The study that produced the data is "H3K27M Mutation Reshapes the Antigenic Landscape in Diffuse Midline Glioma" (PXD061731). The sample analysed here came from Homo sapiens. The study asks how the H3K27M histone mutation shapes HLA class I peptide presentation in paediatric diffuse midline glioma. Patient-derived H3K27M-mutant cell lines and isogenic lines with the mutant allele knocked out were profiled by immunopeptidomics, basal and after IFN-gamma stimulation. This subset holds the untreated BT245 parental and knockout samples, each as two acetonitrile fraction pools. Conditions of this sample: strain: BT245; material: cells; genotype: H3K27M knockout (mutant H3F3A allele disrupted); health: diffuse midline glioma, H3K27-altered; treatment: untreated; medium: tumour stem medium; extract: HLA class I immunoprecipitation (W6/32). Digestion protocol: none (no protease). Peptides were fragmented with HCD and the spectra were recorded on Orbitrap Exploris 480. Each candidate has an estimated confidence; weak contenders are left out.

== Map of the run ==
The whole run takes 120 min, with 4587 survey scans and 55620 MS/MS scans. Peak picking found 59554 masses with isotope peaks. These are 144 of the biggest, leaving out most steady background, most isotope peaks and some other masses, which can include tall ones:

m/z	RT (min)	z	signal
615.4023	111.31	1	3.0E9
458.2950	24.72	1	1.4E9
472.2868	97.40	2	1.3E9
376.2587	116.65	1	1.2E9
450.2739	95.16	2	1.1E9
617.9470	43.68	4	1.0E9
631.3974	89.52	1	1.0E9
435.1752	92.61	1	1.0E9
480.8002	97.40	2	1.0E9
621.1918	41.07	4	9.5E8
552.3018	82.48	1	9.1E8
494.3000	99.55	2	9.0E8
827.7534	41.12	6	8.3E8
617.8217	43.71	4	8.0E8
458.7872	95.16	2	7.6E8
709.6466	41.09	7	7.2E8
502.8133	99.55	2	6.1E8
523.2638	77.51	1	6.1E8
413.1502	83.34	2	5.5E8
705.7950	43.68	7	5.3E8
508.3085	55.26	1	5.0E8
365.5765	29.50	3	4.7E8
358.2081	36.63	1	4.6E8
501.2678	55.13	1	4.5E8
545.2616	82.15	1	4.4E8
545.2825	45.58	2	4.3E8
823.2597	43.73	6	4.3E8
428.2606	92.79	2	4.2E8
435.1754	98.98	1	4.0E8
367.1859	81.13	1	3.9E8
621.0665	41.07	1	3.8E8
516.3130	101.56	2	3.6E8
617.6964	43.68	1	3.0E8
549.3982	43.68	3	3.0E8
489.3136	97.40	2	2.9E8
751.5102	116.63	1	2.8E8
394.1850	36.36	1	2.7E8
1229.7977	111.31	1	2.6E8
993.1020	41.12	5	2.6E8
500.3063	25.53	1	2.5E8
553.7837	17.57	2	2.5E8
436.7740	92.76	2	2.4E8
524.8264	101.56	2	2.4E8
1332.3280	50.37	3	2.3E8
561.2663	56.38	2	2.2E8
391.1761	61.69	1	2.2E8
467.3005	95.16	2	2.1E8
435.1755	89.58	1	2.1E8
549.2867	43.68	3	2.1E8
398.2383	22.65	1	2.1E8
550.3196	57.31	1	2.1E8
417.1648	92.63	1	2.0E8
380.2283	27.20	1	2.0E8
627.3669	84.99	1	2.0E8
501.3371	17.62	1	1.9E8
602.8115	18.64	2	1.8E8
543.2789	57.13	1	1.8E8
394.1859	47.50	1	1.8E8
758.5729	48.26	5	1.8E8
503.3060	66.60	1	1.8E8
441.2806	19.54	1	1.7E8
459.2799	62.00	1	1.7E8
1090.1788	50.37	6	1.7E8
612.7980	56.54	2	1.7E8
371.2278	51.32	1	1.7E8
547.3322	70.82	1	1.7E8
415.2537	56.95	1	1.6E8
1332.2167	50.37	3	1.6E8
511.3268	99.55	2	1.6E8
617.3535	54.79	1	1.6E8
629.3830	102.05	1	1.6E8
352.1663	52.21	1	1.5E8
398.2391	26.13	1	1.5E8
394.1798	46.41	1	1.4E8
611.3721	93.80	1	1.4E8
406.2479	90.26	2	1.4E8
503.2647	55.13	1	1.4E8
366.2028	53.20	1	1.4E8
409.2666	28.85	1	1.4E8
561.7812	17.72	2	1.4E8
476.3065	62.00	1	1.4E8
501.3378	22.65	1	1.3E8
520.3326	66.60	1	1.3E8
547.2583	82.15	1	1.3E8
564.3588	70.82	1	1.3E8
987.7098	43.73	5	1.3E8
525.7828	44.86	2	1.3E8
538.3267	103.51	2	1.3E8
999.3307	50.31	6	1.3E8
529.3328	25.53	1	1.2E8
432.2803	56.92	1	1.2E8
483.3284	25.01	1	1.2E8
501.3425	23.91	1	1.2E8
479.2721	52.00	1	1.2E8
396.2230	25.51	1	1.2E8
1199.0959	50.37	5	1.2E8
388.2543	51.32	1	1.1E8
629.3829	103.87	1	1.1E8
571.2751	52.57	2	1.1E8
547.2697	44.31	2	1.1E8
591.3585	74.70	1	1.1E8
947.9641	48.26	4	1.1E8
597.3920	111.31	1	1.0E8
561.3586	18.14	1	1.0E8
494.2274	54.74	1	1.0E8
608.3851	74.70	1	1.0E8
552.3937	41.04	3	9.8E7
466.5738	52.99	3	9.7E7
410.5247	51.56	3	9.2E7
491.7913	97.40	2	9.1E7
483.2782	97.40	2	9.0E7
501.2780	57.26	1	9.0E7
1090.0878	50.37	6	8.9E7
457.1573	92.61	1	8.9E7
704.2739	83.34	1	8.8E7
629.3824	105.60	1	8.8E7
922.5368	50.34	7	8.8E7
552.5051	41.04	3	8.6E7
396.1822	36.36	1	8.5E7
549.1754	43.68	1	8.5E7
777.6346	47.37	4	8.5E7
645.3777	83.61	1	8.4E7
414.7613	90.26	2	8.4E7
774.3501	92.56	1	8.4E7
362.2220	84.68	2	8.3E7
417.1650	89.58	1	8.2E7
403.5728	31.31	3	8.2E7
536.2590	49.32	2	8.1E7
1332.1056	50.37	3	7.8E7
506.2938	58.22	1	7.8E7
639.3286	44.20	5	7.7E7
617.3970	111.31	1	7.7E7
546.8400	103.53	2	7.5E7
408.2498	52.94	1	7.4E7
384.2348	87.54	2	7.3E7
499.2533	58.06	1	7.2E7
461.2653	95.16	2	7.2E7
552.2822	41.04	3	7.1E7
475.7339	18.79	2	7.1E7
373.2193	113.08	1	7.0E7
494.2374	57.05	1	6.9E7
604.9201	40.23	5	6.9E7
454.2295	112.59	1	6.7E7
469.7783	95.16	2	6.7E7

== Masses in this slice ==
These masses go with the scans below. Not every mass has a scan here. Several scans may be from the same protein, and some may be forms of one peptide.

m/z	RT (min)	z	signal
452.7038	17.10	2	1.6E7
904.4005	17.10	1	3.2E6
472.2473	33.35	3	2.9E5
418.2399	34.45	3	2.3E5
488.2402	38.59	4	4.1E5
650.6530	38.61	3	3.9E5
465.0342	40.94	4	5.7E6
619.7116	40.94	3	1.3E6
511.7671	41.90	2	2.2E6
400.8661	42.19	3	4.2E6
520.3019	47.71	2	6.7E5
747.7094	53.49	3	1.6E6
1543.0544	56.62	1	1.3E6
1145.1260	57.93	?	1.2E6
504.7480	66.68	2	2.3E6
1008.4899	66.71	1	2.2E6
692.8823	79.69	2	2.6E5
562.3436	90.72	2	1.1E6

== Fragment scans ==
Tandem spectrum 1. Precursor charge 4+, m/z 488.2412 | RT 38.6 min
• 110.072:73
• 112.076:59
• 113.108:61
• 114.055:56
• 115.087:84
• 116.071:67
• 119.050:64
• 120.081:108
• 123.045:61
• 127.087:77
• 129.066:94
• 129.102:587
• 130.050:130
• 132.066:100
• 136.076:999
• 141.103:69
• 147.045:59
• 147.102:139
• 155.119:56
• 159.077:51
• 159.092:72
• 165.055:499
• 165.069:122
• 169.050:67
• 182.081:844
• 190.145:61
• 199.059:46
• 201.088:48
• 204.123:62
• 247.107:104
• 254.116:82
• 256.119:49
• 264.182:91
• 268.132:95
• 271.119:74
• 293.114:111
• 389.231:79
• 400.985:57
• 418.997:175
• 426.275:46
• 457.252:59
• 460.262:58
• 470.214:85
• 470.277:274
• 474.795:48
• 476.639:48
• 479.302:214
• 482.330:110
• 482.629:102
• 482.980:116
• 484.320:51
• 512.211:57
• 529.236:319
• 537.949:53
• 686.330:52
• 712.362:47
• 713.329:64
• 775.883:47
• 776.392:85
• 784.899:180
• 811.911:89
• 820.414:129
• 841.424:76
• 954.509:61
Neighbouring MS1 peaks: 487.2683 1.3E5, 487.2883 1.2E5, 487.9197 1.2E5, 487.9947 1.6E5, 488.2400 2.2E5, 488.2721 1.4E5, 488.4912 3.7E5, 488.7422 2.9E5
Fragment assignments:
  182.081 y(1)
  529.236 b(4)
  713.329 b(6)
  841.424 b(7)
  954.509 b(8)
  784.899 b(14)(2+)
  820.414 b(15)(2+)
  293.114 y(2)-18
  512.211 b(4)-17
  256.119 b(4)-18(2+)
  712.362 b(12)-17(2+)
  775.883 b(14)-18(2+)
  776.392 b(14)-17(2+)
  811.911 b(15)-17(2+)
  426.275 int(PSKI)
  136.076 Y immonium
  159.092 W immonium
Sequence: QERDPSKIKWGDAGAEY, strong, 90%

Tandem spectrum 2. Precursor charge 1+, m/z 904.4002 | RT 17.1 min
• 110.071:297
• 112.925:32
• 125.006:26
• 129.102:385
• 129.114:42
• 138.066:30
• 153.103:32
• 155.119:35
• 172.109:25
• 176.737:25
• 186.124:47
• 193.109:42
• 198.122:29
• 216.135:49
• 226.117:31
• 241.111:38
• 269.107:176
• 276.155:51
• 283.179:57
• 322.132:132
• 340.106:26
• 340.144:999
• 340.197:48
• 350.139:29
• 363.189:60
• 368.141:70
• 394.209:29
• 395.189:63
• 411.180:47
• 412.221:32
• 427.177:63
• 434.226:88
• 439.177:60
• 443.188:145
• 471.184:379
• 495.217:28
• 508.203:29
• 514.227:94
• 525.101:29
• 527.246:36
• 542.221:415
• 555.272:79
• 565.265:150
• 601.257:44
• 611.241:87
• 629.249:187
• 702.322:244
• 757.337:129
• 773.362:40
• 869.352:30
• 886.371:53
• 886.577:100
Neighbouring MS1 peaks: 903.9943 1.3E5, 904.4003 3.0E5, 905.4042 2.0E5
Fragment assignments:
  276.155 y(2)
  363.189 y(3)
  434.226 y(4)
  565.265 y(5)
  702.322 y(6)
  773.362 y(7)
  340.144 b(3)
  471.184 b(4)
  542.221 b(5)
  629.249 b(6)
  611.241 b(6)-18
  443.188 a(4)
  514.227 a(5)
  601.257 a(6)
  198.122 int(SK-18)
  216.135 int(SK)
  241.111 int(HM-28)
  269.107 int(HM)
  411.180 int(AHMA)
  427.177 int(HMAS)
  110.071 H immonium
Sequence: MAHMASKE, very strong, 99%

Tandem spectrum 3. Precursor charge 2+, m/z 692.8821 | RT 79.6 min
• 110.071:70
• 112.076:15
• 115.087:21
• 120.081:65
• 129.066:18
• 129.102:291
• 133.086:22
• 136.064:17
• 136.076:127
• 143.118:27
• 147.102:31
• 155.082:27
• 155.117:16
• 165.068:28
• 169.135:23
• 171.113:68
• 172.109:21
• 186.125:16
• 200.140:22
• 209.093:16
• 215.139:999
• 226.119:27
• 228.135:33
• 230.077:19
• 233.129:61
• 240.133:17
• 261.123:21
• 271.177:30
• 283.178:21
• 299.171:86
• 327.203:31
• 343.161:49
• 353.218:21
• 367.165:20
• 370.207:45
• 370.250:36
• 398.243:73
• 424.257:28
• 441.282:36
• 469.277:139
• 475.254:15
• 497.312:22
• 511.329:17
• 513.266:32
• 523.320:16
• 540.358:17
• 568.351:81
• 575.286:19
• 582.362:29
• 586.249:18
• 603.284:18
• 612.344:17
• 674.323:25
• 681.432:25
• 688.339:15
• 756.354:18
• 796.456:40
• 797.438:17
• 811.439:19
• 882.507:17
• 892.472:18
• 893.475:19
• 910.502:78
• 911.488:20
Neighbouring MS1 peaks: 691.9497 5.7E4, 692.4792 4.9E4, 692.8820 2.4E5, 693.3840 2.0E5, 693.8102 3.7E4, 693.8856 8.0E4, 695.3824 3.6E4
Fragment assignments:
  215.139 y(2)
  475.254 y(4)
  171.113 b(2)
  299.171 b(4)
  398.243 b(5)
  469.277 b(6)
  568.351 b(7)
  681.432 b(8)
  796.456 b(9)
  910.502 b(10)
  893.475 b(10)-17
  143.118 a(2)
  271.177 a(4)
  441.282 a(6)
  882.507 a(10)
  129.066 int(AG)
  228.135 int(AGV)
  230.077 int(DN)
  233.129 int(PY-28)
  261.123 int(PY)
  327.203 int(GVAV)
  343.161 int(LDN)
  136.076 Y immonium
Sequence: VAAGVAVLDNPYPV, very strong, 99%

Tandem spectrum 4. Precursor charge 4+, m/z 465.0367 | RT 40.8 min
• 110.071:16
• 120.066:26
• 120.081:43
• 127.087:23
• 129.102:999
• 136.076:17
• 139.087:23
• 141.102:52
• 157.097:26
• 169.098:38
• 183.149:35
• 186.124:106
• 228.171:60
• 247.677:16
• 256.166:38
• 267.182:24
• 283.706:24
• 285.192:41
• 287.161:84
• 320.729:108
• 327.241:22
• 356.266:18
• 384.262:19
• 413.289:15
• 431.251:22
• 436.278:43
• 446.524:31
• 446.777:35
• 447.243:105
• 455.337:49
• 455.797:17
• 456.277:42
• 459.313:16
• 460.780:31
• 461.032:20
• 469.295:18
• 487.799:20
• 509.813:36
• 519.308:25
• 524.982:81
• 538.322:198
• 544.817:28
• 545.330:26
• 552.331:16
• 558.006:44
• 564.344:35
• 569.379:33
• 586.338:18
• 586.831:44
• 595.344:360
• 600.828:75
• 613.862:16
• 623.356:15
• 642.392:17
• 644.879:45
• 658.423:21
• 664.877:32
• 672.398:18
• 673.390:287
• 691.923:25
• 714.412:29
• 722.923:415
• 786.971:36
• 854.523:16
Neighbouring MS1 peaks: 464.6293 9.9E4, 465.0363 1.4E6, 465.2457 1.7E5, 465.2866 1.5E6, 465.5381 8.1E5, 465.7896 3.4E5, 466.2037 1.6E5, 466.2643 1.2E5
Fragment assignments:
  120.066 y(1)
  658.423 y(6)
  436.278 y(8)(2+)
  509.813 y(9)(2+)
  538.322 y(10)(2+)
  595.344 y(11)(2+)
  644.879 y(12)(2+)
  673.390 y(13)(2+)
  722.923 y(14)(2+)
  786.971 y(15)(2+)
  524.982 y(15)(3+)
  558.006 y(16)(3+)
  186.124 b(2)
  285.192 b(3)
  413.289 b(4)
  569.379 b(6)
  854.523 y(8)-17
  586.338 y(11)-18(2+)
  586.831 y(11)-17(2+)
  664.877 y(13)-17(2+)
  714.412 y(14)-17(2+)
  169.098 b(2)-17
  267.182 b(3)-18
  247.677 b(5)-18(2+)
  460.780 precursor-17(4+)
  129.102 int(VG-28)
  157.097 int(VG)
  228.171 int(KV)
  256.166 int(VGV)
  327.241 int(VKV)
  356.266 int(KVK)
  384.262 int(VKVG)
  455.337 int(KVKV)
  120.081 F immonium
  461.032 precursor-17(4+) M+1
Sequence: GKVKVGVNGFGRIGRLVT, very strong, 99%

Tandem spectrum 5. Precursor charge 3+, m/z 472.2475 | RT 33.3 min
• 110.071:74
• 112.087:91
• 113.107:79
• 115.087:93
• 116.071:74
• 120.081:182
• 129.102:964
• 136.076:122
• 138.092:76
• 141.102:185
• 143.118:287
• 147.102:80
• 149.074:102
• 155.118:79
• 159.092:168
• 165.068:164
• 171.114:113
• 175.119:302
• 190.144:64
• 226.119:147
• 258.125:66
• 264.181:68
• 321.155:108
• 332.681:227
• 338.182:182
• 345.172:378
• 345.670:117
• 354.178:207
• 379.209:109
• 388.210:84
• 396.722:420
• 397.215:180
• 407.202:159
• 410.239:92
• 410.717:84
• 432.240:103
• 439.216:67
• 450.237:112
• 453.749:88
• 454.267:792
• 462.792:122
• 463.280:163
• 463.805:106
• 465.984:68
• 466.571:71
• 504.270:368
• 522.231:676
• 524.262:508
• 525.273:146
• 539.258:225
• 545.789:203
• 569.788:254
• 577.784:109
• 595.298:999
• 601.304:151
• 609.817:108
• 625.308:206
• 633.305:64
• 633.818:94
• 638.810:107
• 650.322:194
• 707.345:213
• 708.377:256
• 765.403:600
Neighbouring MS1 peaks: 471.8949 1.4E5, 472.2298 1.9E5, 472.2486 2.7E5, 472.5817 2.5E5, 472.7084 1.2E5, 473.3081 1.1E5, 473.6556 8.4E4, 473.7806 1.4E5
Fragment assignments:
  175.119 y(1)
  338.182 y(2)
  524.262 y(3)
  595.298 y(4)
  708.377 y(5)
  765.403 y(6)
  407.202 b(3)
  522.231 b(4)
  650.322 b(5)
  707.345 b(6)
  354.178 b(6)(2+)
  410.717 b(7)(2+)
  321.155 y(2)-17
  577.784 y(9)-17(2+)
  633.305 b(5)-17
  345.172 b(6)-18(2+)
  379.209 a(3)
  466.571 precursor-17(3+)
  143.118 int(GL-28)
  171.114 int(GL)
  258.125 int(AW)
  112.087 R-17 immonium
  136.076 Y immonium
  159.092 W immonium
Sequence: RSYDKGLAWYR, very strong, 99%

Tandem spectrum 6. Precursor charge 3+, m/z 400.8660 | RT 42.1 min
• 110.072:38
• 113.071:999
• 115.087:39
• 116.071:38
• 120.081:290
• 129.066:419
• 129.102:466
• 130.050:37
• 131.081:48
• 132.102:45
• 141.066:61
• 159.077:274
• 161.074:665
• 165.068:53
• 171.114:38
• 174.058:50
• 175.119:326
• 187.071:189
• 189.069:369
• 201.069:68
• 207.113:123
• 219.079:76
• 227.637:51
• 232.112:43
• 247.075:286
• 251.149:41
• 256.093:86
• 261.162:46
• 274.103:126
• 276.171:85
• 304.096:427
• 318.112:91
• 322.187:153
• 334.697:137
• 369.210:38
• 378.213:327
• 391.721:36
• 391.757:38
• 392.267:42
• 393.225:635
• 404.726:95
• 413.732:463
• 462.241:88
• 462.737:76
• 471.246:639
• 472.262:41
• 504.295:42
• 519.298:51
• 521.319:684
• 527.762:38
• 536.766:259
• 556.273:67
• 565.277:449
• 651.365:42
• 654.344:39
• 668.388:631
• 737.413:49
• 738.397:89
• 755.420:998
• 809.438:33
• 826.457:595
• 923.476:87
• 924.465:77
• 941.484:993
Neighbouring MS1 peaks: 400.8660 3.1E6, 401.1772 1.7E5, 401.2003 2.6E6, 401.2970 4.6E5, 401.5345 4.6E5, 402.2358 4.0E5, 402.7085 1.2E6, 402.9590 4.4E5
Fragment assignments:
  175.119 y(1)
  322.187 y(2)
  393.225 y(3)
  521.319 y(4)
  261.162 y(4)(2+)
  668.388 y(5)
  334.697 y(5)(2+)
  755.420 y(6)
  378.213 y(6)(2+)
  826.457 y(7)
  413.732 y(7)(2+)
  941.484 y(8)
  471.246 y(8)(2+)
  536.766 y(9)(2+)
  565.277 y(10)(2+)
  129.066 b(2)
  504.295 y(4)-17
  651.365 y(5)-17
  737.413 y(6)-18
  738.397 y(6)-17
  369.210 y(6)-18(2+)
  809.438 y(7)-17
  404.726 y(7)-18(2+)
  923.476 y(8)-18
  924.465 y(8)-17
  462.241 y(8)-18(2+)
  462.737 y(8)-17(2+)
  527.762 y(9)-18(2+)
  556.273 y(10)-18(2+)
  232.112 a(3)
  131.081 int(AS-28)
  141.066 int(AS-18)
  159.077 int(AS)
  161.074 int(GM-28)
  187.071 int(DA)
  189.069 int(GM)
  219.079 int(MD-28)
  247.075 int(MD)
  256.093 int(DAS-18)
  274.103 int(DAS)
  276.171 int(FK)
  304.096 int(GMD)
  318.112 int(MDA)
  120.081 F immonium
Sequence: AGMDASFKAFR, very strong, 99%

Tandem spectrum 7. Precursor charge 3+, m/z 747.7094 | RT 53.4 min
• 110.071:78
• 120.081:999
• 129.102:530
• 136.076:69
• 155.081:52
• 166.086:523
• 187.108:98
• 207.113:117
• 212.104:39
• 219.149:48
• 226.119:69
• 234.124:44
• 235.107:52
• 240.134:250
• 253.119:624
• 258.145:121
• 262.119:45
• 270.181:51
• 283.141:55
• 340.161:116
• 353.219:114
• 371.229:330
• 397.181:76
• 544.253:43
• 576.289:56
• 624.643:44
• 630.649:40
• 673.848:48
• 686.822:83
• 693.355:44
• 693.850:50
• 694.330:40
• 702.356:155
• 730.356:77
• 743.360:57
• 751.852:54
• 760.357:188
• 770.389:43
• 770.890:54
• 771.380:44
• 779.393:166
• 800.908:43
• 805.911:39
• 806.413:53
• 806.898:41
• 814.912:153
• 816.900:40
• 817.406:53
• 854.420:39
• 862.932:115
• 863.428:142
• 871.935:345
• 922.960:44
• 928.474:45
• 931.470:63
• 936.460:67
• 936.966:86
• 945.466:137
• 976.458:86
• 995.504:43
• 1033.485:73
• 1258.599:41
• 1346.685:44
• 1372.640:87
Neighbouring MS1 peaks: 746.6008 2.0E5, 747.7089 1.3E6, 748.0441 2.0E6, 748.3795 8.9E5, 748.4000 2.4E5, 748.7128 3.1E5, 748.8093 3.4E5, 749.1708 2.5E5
Fragment assignments:
  166.086 y(1)
  253.119 y(2)
  258.145 b(2)
  371.229 b(3)
  1346.685 b(13)
  673.848 b(13)(2+)
  702.356 b(14)(2+)
  779.393 b(16)(2+)
  814.912 b(17)(2+)
  871.935 b(18)(2+)
  945.466 b(19)(2+)
  235.107 y(2)-18
  240.134 b(2)-18
  353.219 b(3)-18
  693.355 b(7)-17
  770.389 b(16)-18(2+)
  805.911 b(17)-18(2+)
  862.932 b(18)-18(2+)
  863.428 b(18)-17(2+)
  936.460 b(19)-18(2+)
  155.081 int(PG)
  187.108 int(VS)
  212.104 int(GPG)
  226.119 int(PGA)
  234.124 int(NF-28)
  262.119 int(NF)
  283.141 int(PGQ)
  340.161 int(PGQG)
  576.289 int(PGQGVH)
  110.071 H immonium
  120.081 F immonium
  770.890 b(16)-18(2+) M+1
  806.413 b(17)-18(2+) M+1
  936.966 b(19)-18(2+) M+1
Sequence: EKLPGQGVHSQGQGPGANFVSF, strong, 90%

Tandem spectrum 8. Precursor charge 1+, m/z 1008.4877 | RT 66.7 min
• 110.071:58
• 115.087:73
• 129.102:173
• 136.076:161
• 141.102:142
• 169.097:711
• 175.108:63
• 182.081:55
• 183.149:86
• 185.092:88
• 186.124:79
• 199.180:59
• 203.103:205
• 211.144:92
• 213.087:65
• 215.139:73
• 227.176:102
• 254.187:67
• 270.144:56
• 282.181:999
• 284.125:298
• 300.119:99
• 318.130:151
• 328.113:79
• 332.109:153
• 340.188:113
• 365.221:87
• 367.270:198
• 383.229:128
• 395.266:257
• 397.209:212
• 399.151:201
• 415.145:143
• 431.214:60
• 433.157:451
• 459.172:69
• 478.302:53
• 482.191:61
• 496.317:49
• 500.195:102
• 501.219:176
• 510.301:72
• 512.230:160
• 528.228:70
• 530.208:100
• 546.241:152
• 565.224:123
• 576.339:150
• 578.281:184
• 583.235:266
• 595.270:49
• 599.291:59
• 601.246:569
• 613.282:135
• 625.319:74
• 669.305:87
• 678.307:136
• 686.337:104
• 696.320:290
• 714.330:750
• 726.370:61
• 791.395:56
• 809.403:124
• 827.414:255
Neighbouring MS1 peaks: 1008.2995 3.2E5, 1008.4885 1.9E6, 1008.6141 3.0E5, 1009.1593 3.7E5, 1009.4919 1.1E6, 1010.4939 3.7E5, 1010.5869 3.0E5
Fragment assignments:
  182.081 y(1)
  576.339 y(5)
  203.103 b(2)
  318.130 b(3)
  433.157 b(4)
  530.208 b(5)
  601.246 b(6)
  714.330 b(7)
  827.414 b(8)
  415.145 b(4)-18
  583.235 b(6)-18
  696.320 b(7)-18
  809.403 b(8)-18
  175.108 a(2)
  686.337 a(7)
  282.181 int(PAL)
  284.125 int(DPA)
  328.113 int(DDP)
  332.109 int(TDD)
  395.266 int(PALL)
  397.209 int(DPAL)
  399.151 int(DDPA)
  136.076 Y immonium
Sequence: TTDDPALLY, very strong, 99%

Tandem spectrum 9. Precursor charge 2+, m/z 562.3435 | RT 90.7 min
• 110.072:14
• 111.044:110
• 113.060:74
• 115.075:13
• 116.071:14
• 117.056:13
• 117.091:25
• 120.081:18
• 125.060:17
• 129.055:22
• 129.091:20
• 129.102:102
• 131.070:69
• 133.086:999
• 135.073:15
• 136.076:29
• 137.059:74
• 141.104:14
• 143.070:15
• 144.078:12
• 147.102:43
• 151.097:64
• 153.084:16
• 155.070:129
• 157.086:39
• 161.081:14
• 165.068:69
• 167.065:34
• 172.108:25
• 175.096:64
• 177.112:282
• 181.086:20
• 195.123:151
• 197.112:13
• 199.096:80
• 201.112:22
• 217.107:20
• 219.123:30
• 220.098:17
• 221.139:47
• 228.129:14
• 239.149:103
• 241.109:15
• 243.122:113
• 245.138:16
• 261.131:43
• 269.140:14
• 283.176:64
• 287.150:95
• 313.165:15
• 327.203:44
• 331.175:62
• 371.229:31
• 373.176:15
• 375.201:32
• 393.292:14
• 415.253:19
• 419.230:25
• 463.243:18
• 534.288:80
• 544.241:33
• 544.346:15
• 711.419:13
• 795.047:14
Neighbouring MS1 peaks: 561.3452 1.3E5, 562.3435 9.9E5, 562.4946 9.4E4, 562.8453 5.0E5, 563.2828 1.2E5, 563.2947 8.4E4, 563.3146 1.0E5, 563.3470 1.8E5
Fragment assignments: no assignments
Sequence: none found

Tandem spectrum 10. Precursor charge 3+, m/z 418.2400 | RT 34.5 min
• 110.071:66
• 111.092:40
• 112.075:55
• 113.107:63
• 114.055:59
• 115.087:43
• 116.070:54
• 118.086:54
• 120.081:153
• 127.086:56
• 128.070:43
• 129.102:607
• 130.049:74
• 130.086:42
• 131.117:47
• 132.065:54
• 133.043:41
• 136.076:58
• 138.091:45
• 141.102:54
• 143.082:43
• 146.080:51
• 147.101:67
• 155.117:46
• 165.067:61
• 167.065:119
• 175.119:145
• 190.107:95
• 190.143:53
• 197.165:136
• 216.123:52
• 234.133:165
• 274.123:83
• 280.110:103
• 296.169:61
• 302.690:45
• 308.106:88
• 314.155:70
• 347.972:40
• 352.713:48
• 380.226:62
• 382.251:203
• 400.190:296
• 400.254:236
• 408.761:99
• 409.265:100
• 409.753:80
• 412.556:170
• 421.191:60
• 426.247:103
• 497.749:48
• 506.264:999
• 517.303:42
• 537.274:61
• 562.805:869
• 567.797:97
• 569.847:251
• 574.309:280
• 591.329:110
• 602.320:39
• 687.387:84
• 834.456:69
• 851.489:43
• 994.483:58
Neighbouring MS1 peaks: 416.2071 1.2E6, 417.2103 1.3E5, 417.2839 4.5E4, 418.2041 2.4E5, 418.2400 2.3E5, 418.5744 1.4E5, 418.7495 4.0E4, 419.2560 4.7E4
Fragment assignments:
  175.119 y(1)
  591.329 y(4)
  296.169 y(4)(2+)
  352.713 y(5)(2+)
  851.489 y(6)
  426.247 y(6)(2+)
  506.264 y(7)(2+)
  562.805 y(8)(2+)
  574.309 y(4)-17
  687.387 y(5)-17
  834.456 y(6)-17
  994.483 y(7)-17
  497.749 y(7)-17(2+)
  412.556 precursor-17(3+)
  274.123 int(IC[+57.0215])
  280.110 int(C[+57.0215]F-28)
  308.106 int(C[+57.0215]F)
  421.191 int(IC[+57.0215]F)
  120.081 F immonium
  133.043 C(cam) immonium
  136.076 Y immonium
Sequence: KIC[+57.0215]FIPRYR, very strong, 99%

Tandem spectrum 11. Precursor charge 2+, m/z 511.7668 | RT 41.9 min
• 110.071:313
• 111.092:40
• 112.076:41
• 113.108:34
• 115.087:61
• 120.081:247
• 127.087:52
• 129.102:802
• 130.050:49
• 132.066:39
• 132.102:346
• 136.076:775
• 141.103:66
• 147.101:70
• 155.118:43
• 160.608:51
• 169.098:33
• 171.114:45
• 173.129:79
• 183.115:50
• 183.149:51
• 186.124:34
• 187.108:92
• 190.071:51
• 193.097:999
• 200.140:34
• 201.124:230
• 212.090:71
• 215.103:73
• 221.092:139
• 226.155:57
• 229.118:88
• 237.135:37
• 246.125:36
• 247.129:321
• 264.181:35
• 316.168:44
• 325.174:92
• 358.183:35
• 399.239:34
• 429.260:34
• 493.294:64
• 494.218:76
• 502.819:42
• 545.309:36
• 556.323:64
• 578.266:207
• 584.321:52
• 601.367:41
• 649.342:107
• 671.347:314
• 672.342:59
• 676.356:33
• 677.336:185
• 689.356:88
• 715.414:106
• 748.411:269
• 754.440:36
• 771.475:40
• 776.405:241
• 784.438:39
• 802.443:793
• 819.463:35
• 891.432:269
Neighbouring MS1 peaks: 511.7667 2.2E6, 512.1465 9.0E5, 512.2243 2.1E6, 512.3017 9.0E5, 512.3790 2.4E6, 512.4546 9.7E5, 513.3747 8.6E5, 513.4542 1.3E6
Fragment assignments:
  132.102 y(1)
  247.129 y(2)
  601.367 y(5)
  715.414 y(6)
  802.443 y(7)
  221.092 b(2)
  578.266 b(5)
  677.336 b(6)
  776.405 b(7)
  891.432 b(8)
  229.118 y(2)-18
  784.438 y(7)-18
  193.097 a(2)
  649.342 a(6)
  748.411 a(7)
  187.108 int(VD-28)
  215.103 int(VD)
  358.183 int(SNR)
  136.076 Y immonium
Sequence: GYSNRVVDL, very strong, 99%

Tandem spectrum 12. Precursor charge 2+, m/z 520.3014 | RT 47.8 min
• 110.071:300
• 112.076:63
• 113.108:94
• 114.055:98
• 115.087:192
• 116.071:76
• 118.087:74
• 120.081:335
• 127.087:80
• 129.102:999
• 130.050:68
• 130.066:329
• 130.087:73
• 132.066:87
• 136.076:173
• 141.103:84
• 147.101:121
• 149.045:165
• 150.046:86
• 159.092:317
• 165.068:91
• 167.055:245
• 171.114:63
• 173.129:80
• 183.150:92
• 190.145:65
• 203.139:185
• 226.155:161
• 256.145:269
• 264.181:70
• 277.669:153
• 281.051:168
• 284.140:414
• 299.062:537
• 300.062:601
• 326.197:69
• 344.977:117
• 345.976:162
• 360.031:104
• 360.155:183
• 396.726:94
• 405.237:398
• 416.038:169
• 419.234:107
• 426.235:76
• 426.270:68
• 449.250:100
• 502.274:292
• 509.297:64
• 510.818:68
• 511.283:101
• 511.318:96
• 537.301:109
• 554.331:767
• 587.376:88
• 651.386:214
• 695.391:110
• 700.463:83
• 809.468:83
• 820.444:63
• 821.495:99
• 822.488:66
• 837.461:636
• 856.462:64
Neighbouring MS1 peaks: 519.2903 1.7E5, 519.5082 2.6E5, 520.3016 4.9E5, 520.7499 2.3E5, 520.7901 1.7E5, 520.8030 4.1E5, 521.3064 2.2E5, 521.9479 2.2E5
Fragment assignments:
  203.139 y(2)
  226.155 b(2)
  426.270 b(4)
  554.331 b(5)
  277.669 b(5)(2+)
  651.386 b(6)
  326.197 b(6)(2+)
  837.461 b(7)
  419.234 b(7)(2+)
  537.301 b(5)-17
  820.444 b(7)-17
  809.468 a(7)
  426.235 int(PTVQ)
  159.092 W immonium
Sequence: KPTVQPWIA, very strong, 98%

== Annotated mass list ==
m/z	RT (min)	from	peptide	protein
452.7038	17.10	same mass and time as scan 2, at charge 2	MAHMASKE	GAPDH
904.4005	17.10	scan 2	MAHMASKE	GAPDH
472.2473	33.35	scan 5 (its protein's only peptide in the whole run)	RSYDKGLAWYR	HS3ST3A1 (or a close relative) (rests on one peptide)
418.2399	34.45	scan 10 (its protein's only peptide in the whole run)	KIC[+57.0215]FIPRYR	MTHFS (rests on one peptide)
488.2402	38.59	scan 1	QERDPSKIKWGDAGAEY	GAPDH
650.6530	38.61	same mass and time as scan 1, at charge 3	QERDPSKIKWGDAGAEY	GAPDH
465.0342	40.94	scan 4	GKVKVGVNGFGRIGRLVT	GAPDH
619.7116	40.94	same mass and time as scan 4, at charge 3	GKVKVGVNGFGRIGRLVT	GAPDH
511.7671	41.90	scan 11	GYSNRVVDL	GAPDH
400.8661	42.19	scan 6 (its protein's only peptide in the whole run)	AGMDASFKAFR	WDR70 (rests on one peptide)
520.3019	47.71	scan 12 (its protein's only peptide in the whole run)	KPTVQPWIA	BUB1B (rests on one peptide)
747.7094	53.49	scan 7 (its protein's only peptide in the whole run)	EKLPGQGVHSQGQGPGANFVSF	GLG1 (rests on one peptide)
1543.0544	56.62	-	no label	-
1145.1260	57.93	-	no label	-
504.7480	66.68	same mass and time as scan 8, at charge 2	TTDDPALLY	PAQR7
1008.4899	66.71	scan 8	TTDDPALLY	PAQR7
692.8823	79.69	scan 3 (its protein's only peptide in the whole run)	VAAGVAVLDNPYPV	GSS (rests on one peptide)
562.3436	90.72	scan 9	no label	-

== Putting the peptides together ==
- Scans 1, 2, 4 and 11: 4 peptides of Glyceraldehyde-3-phosphate dehydrogenase (GAPDH, P04406). These scans cover residues 2-19, 78-94 and 319-335 of its 335 residues.